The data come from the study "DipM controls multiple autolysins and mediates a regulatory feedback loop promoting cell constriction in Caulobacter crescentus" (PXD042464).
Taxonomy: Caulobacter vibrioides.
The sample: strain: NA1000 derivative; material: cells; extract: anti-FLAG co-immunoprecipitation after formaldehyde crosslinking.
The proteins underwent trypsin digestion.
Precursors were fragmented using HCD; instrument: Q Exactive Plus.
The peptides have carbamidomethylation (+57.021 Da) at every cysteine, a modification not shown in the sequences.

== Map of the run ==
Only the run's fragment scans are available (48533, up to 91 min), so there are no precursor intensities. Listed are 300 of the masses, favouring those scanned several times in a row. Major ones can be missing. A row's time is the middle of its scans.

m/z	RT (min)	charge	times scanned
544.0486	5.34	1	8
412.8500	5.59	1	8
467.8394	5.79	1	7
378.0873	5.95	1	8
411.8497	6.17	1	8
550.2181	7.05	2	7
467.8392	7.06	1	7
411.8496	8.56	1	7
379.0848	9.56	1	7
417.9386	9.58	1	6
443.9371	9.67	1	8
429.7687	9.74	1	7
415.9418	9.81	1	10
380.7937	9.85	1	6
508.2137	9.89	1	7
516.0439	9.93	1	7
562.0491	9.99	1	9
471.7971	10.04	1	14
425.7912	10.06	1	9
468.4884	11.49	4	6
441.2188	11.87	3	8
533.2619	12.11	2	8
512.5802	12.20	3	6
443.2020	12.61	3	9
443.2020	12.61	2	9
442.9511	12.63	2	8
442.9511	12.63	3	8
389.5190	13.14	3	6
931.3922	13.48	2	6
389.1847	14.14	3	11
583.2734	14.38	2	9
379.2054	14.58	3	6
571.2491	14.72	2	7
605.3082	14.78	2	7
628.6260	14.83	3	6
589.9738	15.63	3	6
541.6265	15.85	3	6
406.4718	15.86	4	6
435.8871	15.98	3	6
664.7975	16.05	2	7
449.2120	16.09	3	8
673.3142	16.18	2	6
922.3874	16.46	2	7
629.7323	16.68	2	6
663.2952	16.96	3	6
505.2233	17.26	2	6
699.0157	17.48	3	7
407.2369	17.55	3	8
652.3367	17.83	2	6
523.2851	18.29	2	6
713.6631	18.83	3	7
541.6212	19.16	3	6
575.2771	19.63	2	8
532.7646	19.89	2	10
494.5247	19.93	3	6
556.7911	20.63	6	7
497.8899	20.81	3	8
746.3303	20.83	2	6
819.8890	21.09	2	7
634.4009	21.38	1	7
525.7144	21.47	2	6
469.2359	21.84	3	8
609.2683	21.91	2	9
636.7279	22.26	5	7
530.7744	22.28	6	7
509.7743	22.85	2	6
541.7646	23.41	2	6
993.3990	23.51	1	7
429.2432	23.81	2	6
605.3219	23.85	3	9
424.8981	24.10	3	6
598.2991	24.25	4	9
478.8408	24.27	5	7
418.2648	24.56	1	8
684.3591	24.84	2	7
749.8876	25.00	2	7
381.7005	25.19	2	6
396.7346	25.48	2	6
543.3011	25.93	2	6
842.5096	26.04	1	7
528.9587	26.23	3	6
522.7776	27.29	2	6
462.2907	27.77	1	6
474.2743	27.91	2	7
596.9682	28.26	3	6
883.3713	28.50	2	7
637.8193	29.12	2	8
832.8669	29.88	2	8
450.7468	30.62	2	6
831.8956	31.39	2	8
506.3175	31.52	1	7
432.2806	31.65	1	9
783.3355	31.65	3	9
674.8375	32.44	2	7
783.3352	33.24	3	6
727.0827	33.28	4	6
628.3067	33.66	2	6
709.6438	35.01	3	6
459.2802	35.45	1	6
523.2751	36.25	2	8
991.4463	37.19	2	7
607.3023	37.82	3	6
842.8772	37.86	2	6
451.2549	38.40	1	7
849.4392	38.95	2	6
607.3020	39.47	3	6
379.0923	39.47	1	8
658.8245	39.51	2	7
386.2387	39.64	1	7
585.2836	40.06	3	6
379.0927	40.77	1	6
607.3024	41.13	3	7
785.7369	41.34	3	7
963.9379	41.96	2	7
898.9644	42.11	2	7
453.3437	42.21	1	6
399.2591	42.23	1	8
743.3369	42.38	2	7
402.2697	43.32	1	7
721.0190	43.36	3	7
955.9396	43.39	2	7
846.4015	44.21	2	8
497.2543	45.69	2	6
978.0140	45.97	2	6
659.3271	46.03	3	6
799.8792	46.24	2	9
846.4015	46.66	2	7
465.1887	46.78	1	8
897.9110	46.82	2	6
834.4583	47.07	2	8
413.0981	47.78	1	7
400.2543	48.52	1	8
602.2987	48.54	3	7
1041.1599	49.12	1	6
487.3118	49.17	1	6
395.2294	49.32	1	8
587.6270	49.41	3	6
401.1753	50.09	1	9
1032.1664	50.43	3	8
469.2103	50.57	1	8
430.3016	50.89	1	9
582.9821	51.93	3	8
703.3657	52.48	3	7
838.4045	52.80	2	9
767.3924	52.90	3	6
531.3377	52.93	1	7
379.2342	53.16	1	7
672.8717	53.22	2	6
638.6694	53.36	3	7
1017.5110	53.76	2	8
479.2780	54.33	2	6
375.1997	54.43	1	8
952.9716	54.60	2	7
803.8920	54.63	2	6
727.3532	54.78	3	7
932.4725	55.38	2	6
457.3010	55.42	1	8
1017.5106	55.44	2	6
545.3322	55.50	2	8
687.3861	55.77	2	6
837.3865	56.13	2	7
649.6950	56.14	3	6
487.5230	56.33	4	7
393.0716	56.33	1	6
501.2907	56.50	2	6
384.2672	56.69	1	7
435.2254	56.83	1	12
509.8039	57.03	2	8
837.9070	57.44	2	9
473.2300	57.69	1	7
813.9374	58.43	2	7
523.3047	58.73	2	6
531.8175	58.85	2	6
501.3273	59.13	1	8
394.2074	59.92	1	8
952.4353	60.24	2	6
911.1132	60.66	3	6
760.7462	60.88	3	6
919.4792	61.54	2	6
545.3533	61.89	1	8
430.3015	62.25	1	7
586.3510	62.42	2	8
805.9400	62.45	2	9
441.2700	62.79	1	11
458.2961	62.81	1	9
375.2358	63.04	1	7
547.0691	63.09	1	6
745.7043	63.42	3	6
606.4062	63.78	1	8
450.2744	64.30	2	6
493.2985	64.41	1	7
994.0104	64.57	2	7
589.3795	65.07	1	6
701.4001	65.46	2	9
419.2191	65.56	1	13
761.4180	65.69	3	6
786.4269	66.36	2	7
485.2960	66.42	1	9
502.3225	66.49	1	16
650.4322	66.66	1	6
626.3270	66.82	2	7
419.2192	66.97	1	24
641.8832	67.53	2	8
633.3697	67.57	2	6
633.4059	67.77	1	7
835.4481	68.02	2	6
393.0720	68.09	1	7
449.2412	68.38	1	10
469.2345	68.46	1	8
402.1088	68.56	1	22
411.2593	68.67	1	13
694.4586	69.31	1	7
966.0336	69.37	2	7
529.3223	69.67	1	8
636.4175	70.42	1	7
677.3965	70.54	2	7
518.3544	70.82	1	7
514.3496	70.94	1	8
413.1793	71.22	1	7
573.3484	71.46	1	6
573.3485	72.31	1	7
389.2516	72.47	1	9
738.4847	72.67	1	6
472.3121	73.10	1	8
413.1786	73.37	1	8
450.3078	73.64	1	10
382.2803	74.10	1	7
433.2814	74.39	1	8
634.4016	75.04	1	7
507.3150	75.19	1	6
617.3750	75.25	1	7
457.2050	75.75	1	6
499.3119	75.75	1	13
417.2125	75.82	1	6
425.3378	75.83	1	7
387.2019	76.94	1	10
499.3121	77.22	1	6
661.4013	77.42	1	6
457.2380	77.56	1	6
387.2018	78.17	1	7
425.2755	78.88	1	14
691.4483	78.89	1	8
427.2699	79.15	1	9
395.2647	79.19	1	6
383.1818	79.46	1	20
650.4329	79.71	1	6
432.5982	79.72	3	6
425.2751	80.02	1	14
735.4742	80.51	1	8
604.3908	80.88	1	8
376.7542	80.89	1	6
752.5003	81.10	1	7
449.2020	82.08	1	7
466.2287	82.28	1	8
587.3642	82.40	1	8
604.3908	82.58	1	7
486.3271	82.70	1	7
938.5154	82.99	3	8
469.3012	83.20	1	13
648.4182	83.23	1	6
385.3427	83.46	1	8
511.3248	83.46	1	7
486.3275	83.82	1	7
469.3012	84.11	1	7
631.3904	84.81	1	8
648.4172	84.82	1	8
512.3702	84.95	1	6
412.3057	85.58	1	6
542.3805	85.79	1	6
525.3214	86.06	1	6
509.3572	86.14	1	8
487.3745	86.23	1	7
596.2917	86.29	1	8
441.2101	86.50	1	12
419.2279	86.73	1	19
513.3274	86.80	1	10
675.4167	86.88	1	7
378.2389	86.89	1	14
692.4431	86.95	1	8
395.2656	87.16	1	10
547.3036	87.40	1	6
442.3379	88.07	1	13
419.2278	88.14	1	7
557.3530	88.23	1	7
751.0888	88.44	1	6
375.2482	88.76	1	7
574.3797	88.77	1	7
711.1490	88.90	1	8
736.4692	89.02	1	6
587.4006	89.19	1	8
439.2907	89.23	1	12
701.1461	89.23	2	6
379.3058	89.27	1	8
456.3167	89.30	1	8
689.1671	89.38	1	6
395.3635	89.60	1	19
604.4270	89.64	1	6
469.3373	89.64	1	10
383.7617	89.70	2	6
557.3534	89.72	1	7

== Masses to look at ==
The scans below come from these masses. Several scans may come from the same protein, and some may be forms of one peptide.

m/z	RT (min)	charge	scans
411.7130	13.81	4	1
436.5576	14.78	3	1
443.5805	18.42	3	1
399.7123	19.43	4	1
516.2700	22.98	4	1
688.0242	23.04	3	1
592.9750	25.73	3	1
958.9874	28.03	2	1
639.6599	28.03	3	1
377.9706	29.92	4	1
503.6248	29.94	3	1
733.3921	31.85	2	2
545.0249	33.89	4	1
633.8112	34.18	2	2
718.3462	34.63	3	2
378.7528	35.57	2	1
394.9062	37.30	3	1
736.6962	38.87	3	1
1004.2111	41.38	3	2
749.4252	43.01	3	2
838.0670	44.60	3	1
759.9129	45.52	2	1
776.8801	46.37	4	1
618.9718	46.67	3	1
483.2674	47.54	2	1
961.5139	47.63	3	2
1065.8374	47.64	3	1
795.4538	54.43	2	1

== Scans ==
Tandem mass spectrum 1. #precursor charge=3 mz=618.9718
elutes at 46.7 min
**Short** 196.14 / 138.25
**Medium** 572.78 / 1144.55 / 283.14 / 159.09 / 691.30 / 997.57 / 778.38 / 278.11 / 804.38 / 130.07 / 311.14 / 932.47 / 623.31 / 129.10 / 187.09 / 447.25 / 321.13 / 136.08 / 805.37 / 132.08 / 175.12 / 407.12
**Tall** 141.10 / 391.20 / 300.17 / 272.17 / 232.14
Peaks accounted for:
136.08 immonium Y
159.09 immonium W
175.12 y1
232.14 y2
272.17 a2
283.14 int. FY-CO
300.17 b2
311.14 int. FY
572.78 y10^2+
623.31 y11^2+
691.30 y6
778.38 y13^2+
804.38 y7
932.47 y8
1144.55 y10
Plausible peptides:
#1 LWFYTPDKLSQEDGR 0.99

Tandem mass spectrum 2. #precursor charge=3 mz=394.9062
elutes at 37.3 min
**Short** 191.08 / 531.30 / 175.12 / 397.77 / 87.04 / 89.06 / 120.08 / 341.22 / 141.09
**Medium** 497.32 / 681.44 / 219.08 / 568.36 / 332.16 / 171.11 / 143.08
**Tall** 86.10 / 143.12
Peaks accounted for:
86.10 immonium L/I
143.12 a2
171.11 b2
175.12 y1
191.08 int. SM-CO
219.08 int. SM
332.16 int. LSM
341.22 y6^2+
397.77 y7^2+
497.32 y4
568.36 y5
681.44 y6
Plausible peptides:
#1 GLSMLLAPKPR 0.99

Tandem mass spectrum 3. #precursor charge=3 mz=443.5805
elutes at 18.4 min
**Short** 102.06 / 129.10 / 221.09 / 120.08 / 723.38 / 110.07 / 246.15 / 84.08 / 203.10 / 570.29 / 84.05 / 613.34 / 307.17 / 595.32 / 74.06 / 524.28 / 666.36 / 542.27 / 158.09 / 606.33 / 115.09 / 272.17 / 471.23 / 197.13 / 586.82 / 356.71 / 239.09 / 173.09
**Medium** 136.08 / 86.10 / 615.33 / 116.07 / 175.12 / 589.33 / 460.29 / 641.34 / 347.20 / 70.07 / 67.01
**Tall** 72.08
Peaks accounted for:
72.08 immonium V
74.06 immonium T
84.05 immonium E-H2O
86.10 immonium L/I
102.06 immonium E
129.10 a2
158.09 y1-NH3
173.09 int. TA
175.12 y1
246.15 y2
347.20 y3
460.29 y4
570.29 b6
586.82 y11^2+
589.33 y5
606.33 y12-H2O^2+
613.34 a7
615.33 y12^2+
641.34 b7
723.38 b8-NH3
Plausible peptides:
#1 VGGRAEAVELTAR 0.99

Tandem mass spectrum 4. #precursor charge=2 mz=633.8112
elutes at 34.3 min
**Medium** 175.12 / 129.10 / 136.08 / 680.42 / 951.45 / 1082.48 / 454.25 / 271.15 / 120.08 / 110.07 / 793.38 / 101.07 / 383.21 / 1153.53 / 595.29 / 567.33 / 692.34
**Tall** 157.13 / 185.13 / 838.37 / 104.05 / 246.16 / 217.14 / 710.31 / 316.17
Peaks accounted for:
101.07 immonium Q
104.05 immonium M
136.08 immonium Y
157.13 a2
175.12 y1
185.13 b2
246.16 y2
316.17 b3
595.29 y5
710.31 y6
838.37 y7
951.45 y8
1082.48 y9
1153.53 y10
Plausible peptides:
#1 LAMIQDAYDAR 0.99
Likely co-fragmented peptide: SRGVYETPGGTILLAAHR/3 at m/z 633.35, with y3 383.21, y4 454.25, y5 567.33, y6 680.42, b6 692.34, b7 793.38

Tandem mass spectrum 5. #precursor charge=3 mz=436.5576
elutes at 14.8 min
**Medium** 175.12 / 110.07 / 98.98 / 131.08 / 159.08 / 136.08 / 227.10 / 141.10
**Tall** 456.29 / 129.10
Peaks accounted for:
131.08 a2
136.08 immonium Y
159.08 b2
175.12 y1
456.29 y4
Plausible peptides:
#1 TGTGEKYDPAIR 0.90

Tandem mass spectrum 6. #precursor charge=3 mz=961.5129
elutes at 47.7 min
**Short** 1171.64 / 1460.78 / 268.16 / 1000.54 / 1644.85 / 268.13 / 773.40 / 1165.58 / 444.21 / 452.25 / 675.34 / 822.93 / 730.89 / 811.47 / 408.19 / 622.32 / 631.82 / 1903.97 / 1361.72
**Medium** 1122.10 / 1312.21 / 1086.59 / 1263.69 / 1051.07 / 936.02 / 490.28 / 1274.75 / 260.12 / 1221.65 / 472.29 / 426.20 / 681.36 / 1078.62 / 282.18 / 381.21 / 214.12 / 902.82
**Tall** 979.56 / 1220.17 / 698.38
Peaks accounted for:
260.12 b3
268.16 int. PVA
282.18 int. PAI
381.21 int. PSPV
426.20 b5-H2O
444.21 b5
452.25 int. PSPVA
472.29 y4
490.28 y9^2+
622.32 b7-H2O
681.36 y6-NH3
698.38 y6
811.47 y7
936.02 y17^2+
979.56 y9
1000.54 y18^2+
1051.07 y19^2+
1078.62 y10
1086.59 y20^2+
1122.10 y21^2+
1171.64 y22^2+
1220.17 y23^2+
1263.69 y24^2+
1274.75 y12
1312.21 y25^2+
1903.97 b19
Plausible peptides:
#1 TGTPSPVAATEPVRDEPVVPAIPETPVR 0.99

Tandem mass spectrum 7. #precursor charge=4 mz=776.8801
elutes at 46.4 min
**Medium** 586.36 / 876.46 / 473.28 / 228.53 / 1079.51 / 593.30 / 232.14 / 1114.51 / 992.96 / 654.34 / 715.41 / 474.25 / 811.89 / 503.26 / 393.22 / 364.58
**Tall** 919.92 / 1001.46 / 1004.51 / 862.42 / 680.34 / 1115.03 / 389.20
Peaks accounted for:
232.14 y2
389.20 b8^2+
393.22 b4
473.28 y4
474.25 b10^2+
586.36 y5
593.30 b6
654.34 y11^2+
680.34 b7
715.41 y6
811.89 y14^2+
862.42 y15^2+
876.46 b9
919.92 y16^2+
992.96 y17-NH3^2+
1001.46 y17^2+
1004.51 b11
1079.51 y19^2+
1115.03 y20^2+
Plausible peptides:
#1 AALHAESPVAGVYDTAEDRDSAYEILQGR 0.99

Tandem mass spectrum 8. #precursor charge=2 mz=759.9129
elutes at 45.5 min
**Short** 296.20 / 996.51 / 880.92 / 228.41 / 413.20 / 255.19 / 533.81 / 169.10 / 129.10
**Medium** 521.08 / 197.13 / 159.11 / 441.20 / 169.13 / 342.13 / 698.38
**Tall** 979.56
Peaks accounted for:
169.10 int. PA
169.13 int. PV-CO
197.13 int. PV
296.20 int. PVV
342.13 b3
413.20 a4
441.20 b4
698.38 y6
979.56 y9
Plausible peptides:
#1 DEPVVPAIPETPVR 0.90

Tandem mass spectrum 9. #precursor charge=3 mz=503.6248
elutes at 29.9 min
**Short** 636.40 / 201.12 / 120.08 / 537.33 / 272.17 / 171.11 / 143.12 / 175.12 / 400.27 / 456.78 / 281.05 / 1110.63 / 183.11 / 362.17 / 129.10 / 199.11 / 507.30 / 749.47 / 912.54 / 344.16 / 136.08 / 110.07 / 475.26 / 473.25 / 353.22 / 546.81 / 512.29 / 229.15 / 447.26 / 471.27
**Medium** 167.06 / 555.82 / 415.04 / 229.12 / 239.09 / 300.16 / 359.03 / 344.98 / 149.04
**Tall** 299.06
Peaks accounted for:
110.07 immonium H
136.08 immonium Y
175.12 y1
201.12 a2
229.12 b2
272.17 y2
300.16 b3
344.16 int. PTY-H2O
362.17 int. PTY
400.27 y3
456.78 y7^2+
475.26 int. PTYL
507.30 y8^2+
537.33 y4
546.81 y9-H2O^2+
555.82 y9^2+
636.40 y5
749.47 y6
912.54 y7
1110.63 y9
Plausible peptides:
#1 LDAVPTYLVHKPR 0.99

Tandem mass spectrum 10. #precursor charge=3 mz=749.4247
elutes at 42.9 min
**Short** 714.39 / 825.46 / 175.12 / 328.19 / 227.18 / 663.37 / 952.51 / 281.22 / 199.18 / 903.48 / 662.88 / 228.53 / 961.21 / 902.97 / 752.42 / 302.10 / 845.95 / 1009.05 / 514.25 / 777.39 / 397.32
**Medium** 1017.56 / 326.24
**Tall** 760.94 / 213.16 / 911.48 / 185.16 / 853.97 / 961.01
Peaks accounted for:
175.12 y1
185.16 a2
199.18 int. LL-CO
213.16 b2
227.18 int. LL
302.10 int. DGE
326.24 b3
328.19 int. LVD
662.88 y13^2+
663.37 y13^2+ isotope
714.39 y7
752.42 y15-NH3^2+
760.94 y15^2+
825.46 y16^2+
853.97 y17^2+
902.97 y18-NH3^2+
903.48 y18-NH3^2+ isotope
911.48 y18^2+
961.01 y19^2+
1009.05 y20-NH3^2+
1017.56 y20^2+
Plausible peptides:
#1 VLLVDGEPVGAINRVPASGQVR 0.90

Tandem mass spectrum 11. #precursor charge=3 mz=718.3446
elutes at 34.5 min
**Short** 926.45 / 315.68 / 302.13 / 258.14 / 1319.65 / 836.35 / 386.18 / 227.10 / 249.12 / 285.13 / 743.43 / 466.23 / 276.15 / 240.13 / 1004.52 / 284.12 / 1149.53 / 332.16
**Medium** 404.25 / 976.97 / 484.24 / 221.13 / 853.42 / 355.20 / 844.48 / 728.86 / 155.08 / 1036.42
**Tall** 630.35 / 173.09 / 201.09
Peaks accounted for:
173.09 a2
201.09 b2
484.24 b8^2+
853.42 b7
976.97 y17^2+
1319.65 b11-H2O
Plausible peptides:
#1 EAFRYVSNCPLPTPSGAMR 0.30

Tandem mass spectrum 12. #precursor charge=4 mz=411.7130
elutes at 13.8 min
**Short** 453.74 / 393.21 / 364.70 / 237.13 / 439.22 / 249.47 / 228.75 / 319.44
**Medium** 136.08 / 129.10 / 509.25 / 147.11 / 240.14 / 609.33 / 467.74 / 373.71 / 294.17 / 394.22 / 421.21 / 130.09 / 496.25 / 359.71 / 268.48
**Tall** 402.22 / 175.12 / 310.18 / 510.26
Peaks accounted for:
129.10 y1-H2O
130.09 y1-NH3
136.08 immonium Y
147.11 y1
249.47 b6^3+
268.48 b7^3+
294.17 b2
310.18 y2
364.70 b6-H2O^2+
373.71 b6^2+
393.21 b7-H2O^2+
402.22 b7^2+
421.21 y7^2+
439.22 y3
467.74 b8^2+
509.25 b9-H2O^2+
510.26 y4
Plausible peptides:
#1 RHLTTHGMTVAEYK 0.99

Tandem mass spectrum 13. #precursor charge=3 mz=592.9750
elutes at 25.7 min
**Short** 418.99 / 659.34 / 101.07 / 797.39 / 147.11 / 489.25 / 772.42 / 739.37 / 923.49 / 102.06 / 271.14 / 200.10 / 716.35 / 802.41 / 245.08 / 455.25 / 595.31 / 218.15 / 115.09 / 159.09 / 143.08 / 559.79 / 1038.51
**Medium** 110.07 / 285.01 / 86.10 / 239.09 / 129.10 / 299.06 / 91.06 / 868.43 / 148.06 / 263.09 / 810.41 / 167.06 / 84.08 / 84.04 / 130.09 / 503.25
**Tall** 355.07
Peaks accounted for:
84.04 immonium E-H2O
84.08 immonium K-NH3
86.10 immonium L/I
101.07 immonium Q
102.06 immonium E
110.07 immonium H
129.10 y1-H2O
130.09 y1-NH3
147.11 y1
159.09 immonium W
218.15 y2
455.25 y8^2+
503.25 b8^2+
559.79 b9^2+
595.31 b10^2+
659.34 y6
716.35 b12^2+
772.42 y7
797.39 b6
868.43 b7
Plausible peptides:
#1 RPDLWEAHLANQQAK 0.99

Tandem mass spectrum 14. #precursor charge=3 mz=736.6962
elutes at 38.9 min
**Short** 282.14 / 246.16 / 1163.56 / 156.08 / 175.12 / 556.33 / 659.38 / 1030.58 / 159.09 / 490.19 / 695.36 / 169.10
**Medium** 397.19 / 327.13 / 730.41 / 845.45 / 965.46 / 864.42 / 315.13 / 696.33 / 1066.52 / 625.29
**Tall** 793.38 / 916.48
Peaks accounted for:
159.09 immonium W
169.10 int. AP
175.12 y1
246.16 y2
327.13 int. PND
397.19 y7^2+
490.19 int. PNDY
556.33 b5
625.29 y5
696.33 y6
793.38 y7
864.42 y8
965.46 y9
1066.52 y10
1163.56 y11
Plausible peptides:
#1 AKWGLPNDYPTTAPAYSEAR 0.99

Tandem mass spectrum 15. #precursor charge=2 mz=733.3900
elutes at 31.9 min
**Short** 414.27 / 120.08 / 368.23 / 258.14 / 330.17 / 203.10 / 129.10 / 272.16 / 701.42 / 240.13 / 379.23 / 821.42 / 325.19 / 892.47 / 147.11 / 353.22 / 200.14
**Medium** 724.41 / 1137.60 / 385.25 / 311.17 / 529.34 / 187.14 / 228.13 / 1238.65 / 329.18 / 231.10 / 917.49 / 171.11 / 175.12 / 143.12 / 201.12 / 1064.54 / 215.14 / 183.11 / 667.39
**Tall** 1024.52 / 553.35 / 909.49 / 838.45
Peaks accounted for:
175.12 y1
183.11 int. VT-H2O
187.14 int. TL-CO
200.14 a3
201.12 int. VT
215.14 int. TL
228.13 b3
240.13 int. GVT-H2O
258.14 int. GVT
311.17 b4-H2O
329.18 b4
330.17 int. TLD
368.23 y3-NH3
379.23 int. PAPL
385.25 y3
553.35 y5
667.39 y6
724.41 y7
821.42 y8-NH3
838.45 y8
892.47 y9-NH3
909.49 y9
1024.52 y10
1137.60 y11
1238.65 y12
Plausible peptides:
#1 AGVTLDANGNPAPLR 0.99

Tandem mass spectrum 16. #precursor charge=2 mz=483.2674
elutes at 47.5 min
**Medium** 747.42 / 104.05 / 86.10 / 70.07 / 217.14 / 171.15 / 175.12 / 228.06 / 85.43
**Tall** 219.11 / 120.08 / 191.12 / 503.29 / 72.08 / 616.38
Peaks accounted for:
86.10 immonium L/I
104.05 immonium M
120.08 immonium F
175.12 y1
191.12 a2
219.11 b2
503.29 y5
616.38 y6
747.42 y7
Plausible peptides:
#1 AFMLSALGR 0.99

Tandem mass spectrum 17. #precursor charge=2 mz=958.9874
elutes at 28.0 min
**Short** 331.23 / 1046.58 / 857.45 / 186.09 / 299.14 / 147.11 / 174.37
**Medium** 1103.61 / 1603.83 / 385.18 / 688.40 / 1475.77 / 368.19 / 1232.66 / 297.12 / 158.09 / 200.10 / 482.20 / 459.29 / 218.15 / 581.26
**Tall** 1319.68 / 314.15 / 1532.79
Peaks accounted for:
147.11 y1
158.09 a2
186.09 b2
200.10 int. AQ
218.15 y2
297.12 b3-NH3
314.15 b3
331.23 y3
385.18 b4
459.29 y4
482.20 b6-NH3
581.26 b7-NH3
688.40 y6
857.45 y18-H2O^2+
1046.58 y10
1103.61 y11
1232.66 y12
1319.68 y13
1475.77 y15
1532.79 y16
1603.83 y17
Plausible peptides:
#1 NAQAGGVSEGGSTITQQLAK 0.99

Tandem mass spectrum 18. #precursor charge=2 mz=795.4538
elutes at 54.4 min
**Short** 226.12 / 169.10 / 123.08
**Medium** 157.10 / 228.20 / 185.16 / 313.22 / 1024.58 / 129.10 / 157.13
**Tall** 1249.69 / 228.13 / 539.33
Peaks accounted for:
129.10 a2
157.10 b2
226.12 int. PQ
228.13 b3
539.33 y5
1024.58 y10
1249.69 y12
Plausible peptides:
#1 GVAIPQSGDLIPPIGR 0.90

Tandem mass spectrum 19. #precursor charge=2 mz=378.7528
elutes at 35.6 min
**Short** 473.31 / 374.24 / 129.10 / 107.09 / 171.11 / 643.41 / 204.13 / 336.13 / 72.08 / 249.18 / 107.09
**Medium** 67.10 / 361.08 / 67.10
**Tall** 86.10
Peaks accounted for:
72.08 immonium V
86.10 immonium L/I
129.10 y1-H2O
171.11 b2
204.13 y2
374.24 y4
473.31 y5
643.41 y7
Plausible peptides:
#1 IGLVGLGK 0.99

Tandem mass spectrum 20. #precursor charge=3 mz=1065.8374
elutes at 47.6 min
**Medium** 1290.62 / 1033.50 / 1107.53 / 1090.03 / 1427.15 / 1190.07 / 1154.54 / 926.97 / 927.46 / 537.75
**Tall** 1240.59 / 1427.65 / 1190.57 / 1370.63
Peaks accounted for:
926.97 y15^2+
1090.03 y18^2+
1107.53 y9
1154.54 y19^2+
1190.07 y20^2+
1190.57 y20^2+ isotope
1240.59 y21^2+
1290.62 y11-NH3
1427.15 y24^2+
1427.65 y24^2+ isotope
Plausible peptides:
#1 TLQNCVTAENPDRYPESITADEFLQQR 0.90

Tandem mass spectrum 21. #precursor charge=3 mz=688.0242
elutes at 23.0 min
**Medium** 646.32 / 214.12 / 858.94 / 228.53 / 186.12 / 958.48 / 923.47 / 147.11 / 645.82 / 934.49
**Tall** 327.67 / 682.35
Compared with scan 13, this peptide measures about 285.15 Da heavier. Recurring here: scan 13's y1. Shifted by that mass, divided by the ion's charge: that scan's b8^2+ to 645.82 (b10^2+ here), b12^2+ to 858.94 (b14^2+ here).
Peaks accounted for:
147.11 y1
327.67 b5^2+
645.82 b10^2+
682.35 p-NH3^3+
858.94 b14^2+
958.48 b16^2+
Plausible peptides:
#1 ERRPDLWEAHLANQQAK 0.90

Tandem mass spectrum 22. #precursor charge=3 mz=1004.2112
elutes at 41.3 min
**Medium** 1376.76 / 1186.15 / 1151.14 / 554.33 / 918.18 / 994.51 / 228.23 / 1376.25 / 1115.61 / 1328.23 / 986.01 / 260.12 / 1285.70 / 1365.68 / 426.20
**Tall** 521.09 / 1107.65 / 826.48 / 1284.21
Compared with scan 6, the neutral mass is about 128.09 Da heavier. The peaks in common include that scan's b3. Shifted by that mass, divided by the ion's charge: scan 6's y6 to 826.48 (y7 here), y9 to 1107.65 (y10 here), y9^2+ to 554.33 (y10^2+ here), y21^2+ to 1186.15 (y22^2+ here), y23^2+ to 1284.21 (y24^2+ here).
Peaks accounted for:
260.12 b3
426.20 b5-H2O
554.33 y10^2+
826.48 y7
1107.65 y10
1186.15 y22^2+
1284.21 y24^2+
1376.25 y26^2+
1376.76 y26^2+ isotope
Plausible peptides:
#1 TGTPSPVAATEPVRDEPVVPAIPETPVRK 0.60

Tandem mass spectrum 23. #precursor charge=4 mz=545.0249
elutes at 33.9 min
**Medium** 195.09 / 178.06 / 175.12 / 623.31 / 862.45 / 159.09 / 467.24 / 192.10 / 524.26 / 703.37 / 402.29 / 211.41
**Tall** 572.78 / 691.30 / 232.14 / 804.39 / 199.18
Compared with scan 1, this peptide measures about 322.18 Da heavier. Shared peaks include scan 1's y1, y2, y6, y7 and y10^2+.
Peaks accounted for:
159.09 immonium W
175.12 y1
195.09 b2
232.14 y2
524.26 y9^2+
572.78 y10^2+
623.31 b10^2+
691.30 y6
804.39 y7
Plausible peptides:
#1 GHKLWFYTPDKLSQEDGR 0.90

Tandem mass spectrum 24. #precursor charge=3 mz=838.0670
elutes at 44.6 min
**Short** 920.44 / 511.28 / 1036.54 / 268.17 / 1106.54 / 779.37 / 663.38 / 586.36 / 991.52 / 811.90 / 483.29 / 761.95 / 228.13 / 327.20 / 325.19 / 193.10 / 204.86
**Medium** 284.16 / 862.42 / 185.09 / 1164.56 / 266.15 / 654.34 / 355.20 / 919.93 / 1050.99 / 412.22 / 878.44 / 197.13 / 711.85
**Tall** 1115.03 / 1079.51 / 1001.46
Compared with scan 7, this peptide measures about 592.31 Da lighter. The peaks in common include that scan's y5, y11^2+, y14^2+, y15^2+, y16^2+, y17^2+, y19^2+ and y20^2+.
Peaks accounted for:
185.09 b2
197.13 int. PV
228.13 int. VAG
266.15 b3-H2O
268.17 int. PVA
284.16 b3
325.19 int. PVAG
327.20 a4
355.20 b4
412.22 b5
483.29 a6
511.28 b6
586.36 y5
654.34 y11^2+
711.85 y12^2+
811.90 y14^2+
862.42 y15^2+
919.93 y16^2+
1001.46 y17^2+
1036.54 y9
1050.99 y18^2+
1079.51 y19^2+
1115.03 y20^2+
1164.56 y21^2+
Plausible peptides:
#1 SPVAGVYDTAEDRDSAYEILQGR 0.99

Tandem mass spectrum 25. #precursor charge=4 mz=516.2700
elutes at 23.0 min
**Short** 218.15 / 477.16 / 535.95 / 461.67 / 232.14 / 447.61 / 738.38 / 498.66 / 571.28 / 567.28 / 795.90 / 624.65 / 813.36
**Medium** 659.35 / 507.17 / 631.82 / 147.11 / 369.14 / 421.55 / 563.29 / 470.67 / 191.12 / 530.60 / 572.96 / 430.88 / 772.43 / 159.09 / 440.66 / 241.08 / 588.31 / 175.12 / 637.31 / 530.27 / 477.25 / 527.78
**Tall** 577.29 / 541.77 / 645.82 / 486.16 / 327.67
Same neutral mass as scan 21, in a different charge state and at about the same time. Recurring here: that scan's b5^2+, b10^2+ and y1.
Peaks accounted for:
147.11 y1
159.09 immonium W
218.15 y2
327.67 b5^2+
430.88 b10^3+
477.25 b7^2+
530.27 b13^3+
541.77 b8^2+
571.28 y5-NH3
572.96 b14^3+
577.29 b9^2+
588.31 y5
637.31 b5-NH3
645.82 b10^2+
659.35 y6
772.43 y7
Plausible peptides:
#1 ERRPDLWEAHLANQQAK 0.99

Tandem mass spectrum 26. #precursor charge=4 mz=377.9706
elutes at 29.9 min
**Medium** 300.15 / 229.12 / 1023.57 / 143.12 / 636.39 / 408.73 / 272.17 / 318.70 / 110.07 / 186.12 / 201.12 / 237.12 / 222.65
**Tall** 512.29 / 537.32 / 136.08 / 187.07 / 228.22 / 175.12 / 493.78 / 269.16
The same neutral mass as scan 9, in a different charge state and at about the same time. The peaks in common include that scan's b2, b3, y1, y2, y4 and y5.
Peaks accounted for:
110.07 immonium H
136.08 immonium Y
175.12 y1
187.07 int. DA
201.12 a2
229.12 b2
269.16 y4^2+
272.17 y2
300.15 b3
318.70 y5^2+
537.32 y4
636.39 y5
Plausible peptides:
#1 LDAVPTYLVHKPR 0.99

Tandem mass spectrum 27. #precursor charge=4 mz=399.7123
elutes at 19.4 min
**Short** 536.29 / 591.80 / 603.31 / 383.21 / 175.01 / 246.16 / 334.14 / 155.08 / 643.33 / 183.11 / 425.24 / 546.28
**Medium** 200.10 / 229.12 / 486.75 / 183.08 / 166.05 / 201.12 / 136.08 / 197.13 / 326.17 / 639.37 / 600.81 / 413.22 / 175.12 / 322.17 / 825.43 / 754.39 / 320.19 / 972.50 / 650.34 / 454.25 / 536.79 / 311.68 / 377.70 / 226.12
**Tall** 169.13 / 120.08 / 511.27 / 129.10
Peaks accounted for:
120.08 immonium F
169.13 int. PV-CO
175.12 y1
183.08 b2-NH3
197.13 int. PV
200.10 b2
201.12 int. VE-CO
226.12 int. QP
229.12 int. VE
246.16 y2
311.68 y6-NH3^2+
320.19 y6^2+
326.17 int. PVE
334.14 int. FAD
377.70 y7^2+
383.21 y3
413.22 y8^2+
425.24 int. PVEV
454.25 y4
486.75 y9^2+
511.27 y5
536.29 y10^2+
591.80 y11-H2O^2+
600.81 y11^2+
639.37 y6
650.34 y12^2+
754.39 y7
825.43 y8
972.50 y9
Plausible peptides:
#1 AQPVEVFADKGAHAR 0.99

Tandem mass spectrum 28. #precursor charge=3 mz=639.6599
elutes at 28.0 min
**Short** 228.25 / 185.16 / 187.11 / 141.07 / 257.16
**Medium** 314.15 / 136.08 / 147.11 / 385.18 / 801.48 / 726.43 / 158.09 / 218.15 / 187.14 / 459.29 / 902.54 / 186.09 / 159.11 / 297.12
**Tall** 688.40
The same neutral mass as scan 17, in a different charge state and at about the same time. Shared peaks include scan 17's b2, b3, b4, y1, y2, y4 and y6.
Peaks accounted for:
147.11 y1
158.09 a2
159.11 int. VS-CO
186.09 b2
187.11 int. VS
218.15 y2
297.12 b3-NH3
314.15 b3
385.18 b4
459.29 y4
688.40 y6
801.48 y7
902.54 y8
Plausible peptides:
#1 NAQAGGVSEGGSTITQQLAK 0.90

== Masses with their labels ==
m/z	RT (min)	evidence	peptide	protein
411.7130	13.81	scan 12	RHLTTHGMTVAEYK	mucR1
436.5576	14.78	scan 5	TGTGEKYDPAIR	ftsI
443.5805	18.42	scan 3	VGGRAEAVELTAR	gshB
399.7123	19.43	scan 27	AQPVEVFADKGAHAR	gshB
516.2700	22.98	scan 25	ERRPDLWEAHLANQQAK	trmD
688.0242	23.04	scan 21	ERRPDLWEAHLANQQAK	trmD
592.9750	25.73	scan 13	RPDLWEAHLANQQAK	trmD
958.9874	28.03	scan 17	NAQAGGVSEGGSTITQQLAK	pbp1A
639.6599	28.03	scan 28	NAQAGGVSEGGSTITQQLAK	pbp1A
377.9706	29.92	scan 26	LDAVPTYLVHKPR	Dual-specificity RNA pseudouridine synthase RluF (A0A0H3C4W2)
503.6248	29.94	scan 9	LDAVPTYLVHKPR	Dual-specificity RNA pseudouridine synthase RluF (A0A0H3C4W2)
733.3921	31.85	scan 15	AGVTLDANGNPAPLR	yidC
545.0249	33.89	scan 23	GHKLWFYTPDKLSQEDGR	gshB
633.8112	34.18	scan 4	LAMIQDAYDAR	mfd
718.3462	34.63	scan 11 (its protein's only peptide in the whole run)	EAFRYVSNCPLPTPSGAMR (only a guess)	apaG, if the peptide is right (rests on one peptide)
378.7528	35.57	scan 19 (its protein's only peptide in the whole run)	IGLVGLGK	D-galactose 1-dehydrogenase (A0A0H3C753) (rests on one peptide)
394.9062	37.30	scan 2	GLSMLLAPKPR	Acyl-CoA dehydrogenase (A0A0H3CAZ0)
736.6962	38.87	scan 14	AKWGLPNDYPTTAPAYSEAR	mucR1
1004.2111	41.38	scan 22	TGTPSPVAATEPVRDEPVVPAIPETPVRK (uncertain)	nuoD, if the peptide is right
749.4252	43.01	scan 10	VLLVDGEPVGAINRVPASGQVR	gshB
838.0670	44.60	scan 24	SPVAGVYDTAEDRDSAYEILQGR	HerA helicase-related ATPase (A0A0H3C2P9)
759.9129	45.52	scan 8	DEPVVPAIPETPVR	nuoD
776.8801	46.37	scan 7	AALHAESPVAGVYDTAEDRDSAYEILQGR	HerA helicase-related ATPase (A0A0H3C2P9)
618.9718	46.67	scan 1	LWFYTPDKLSQEDGR	gshB
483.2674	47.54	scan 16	AFMLSALGR	pbp1A
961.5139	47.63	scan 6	TGTPSPVAATEPVRDEPVVPAIPETPVR	nuoD
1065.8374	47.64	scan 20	TLQNCVTAENPDRYPESITADEFLQQR	2-oxoglutarate-dependent ethylene/succinate-forming enzyme (A0A0H3C4P2)
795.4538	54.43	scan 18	GVAIPQSGDLIPPIGR	Dual-specificity RNA pseudouridine synthase RluF (A0A0H3C4W2)

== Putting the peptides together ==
- Scans 1, 3, 10, 23 and 27: 5 peptides of Glutathione synthetase (gshB, Q9ABS9). These scans cover residues 33-50, 55-69, 212-233 and 238-250 of its 317 residues.
- Scans 6 and 8: 2 peptides of NADH-quinone oxidoreductase subunit D (nuoD, A0A0H3C9C5). These scans cover residues 2-29 of its 416 residues. Scan 22 may belong here too.
- Scans 7 and 24: 2 peptides of HerA helicase-related ATPase (CCNA_00088, A0A0H3C2P9). These scans cover residues 399-427 of its 514 residues.
- Scans 9, 18 and 26: 2 peptides of Dual-specificity RNA pseudouridine synthase RluF (CCNA_00898, A0A0H3C4W2). These scans cover residues 69-81 and 110-125 of its 255 residues.
- Scans 12 and 14: 2 peptides of ROS/MUCR transcriptional regulator MucR1 (mucR1, A0A0H3C569). These scans cover residues 85-118 of its 142 residues.
- Scans 13, 21 and 25: 2 peptides of tRNA (guanine-N(1)-)-methyltransferase (trmD, Q9ABM9). These scans cover residues 218-234 of its 245 residues.
- Scans 16, 17 and 28: 2 peptides of Multimodular transpeptidase-transglycosylase PBP 1A (pbp1A, A0A0H3C701). These scans cover residues 274-293 and 728-736 of its 794 residues.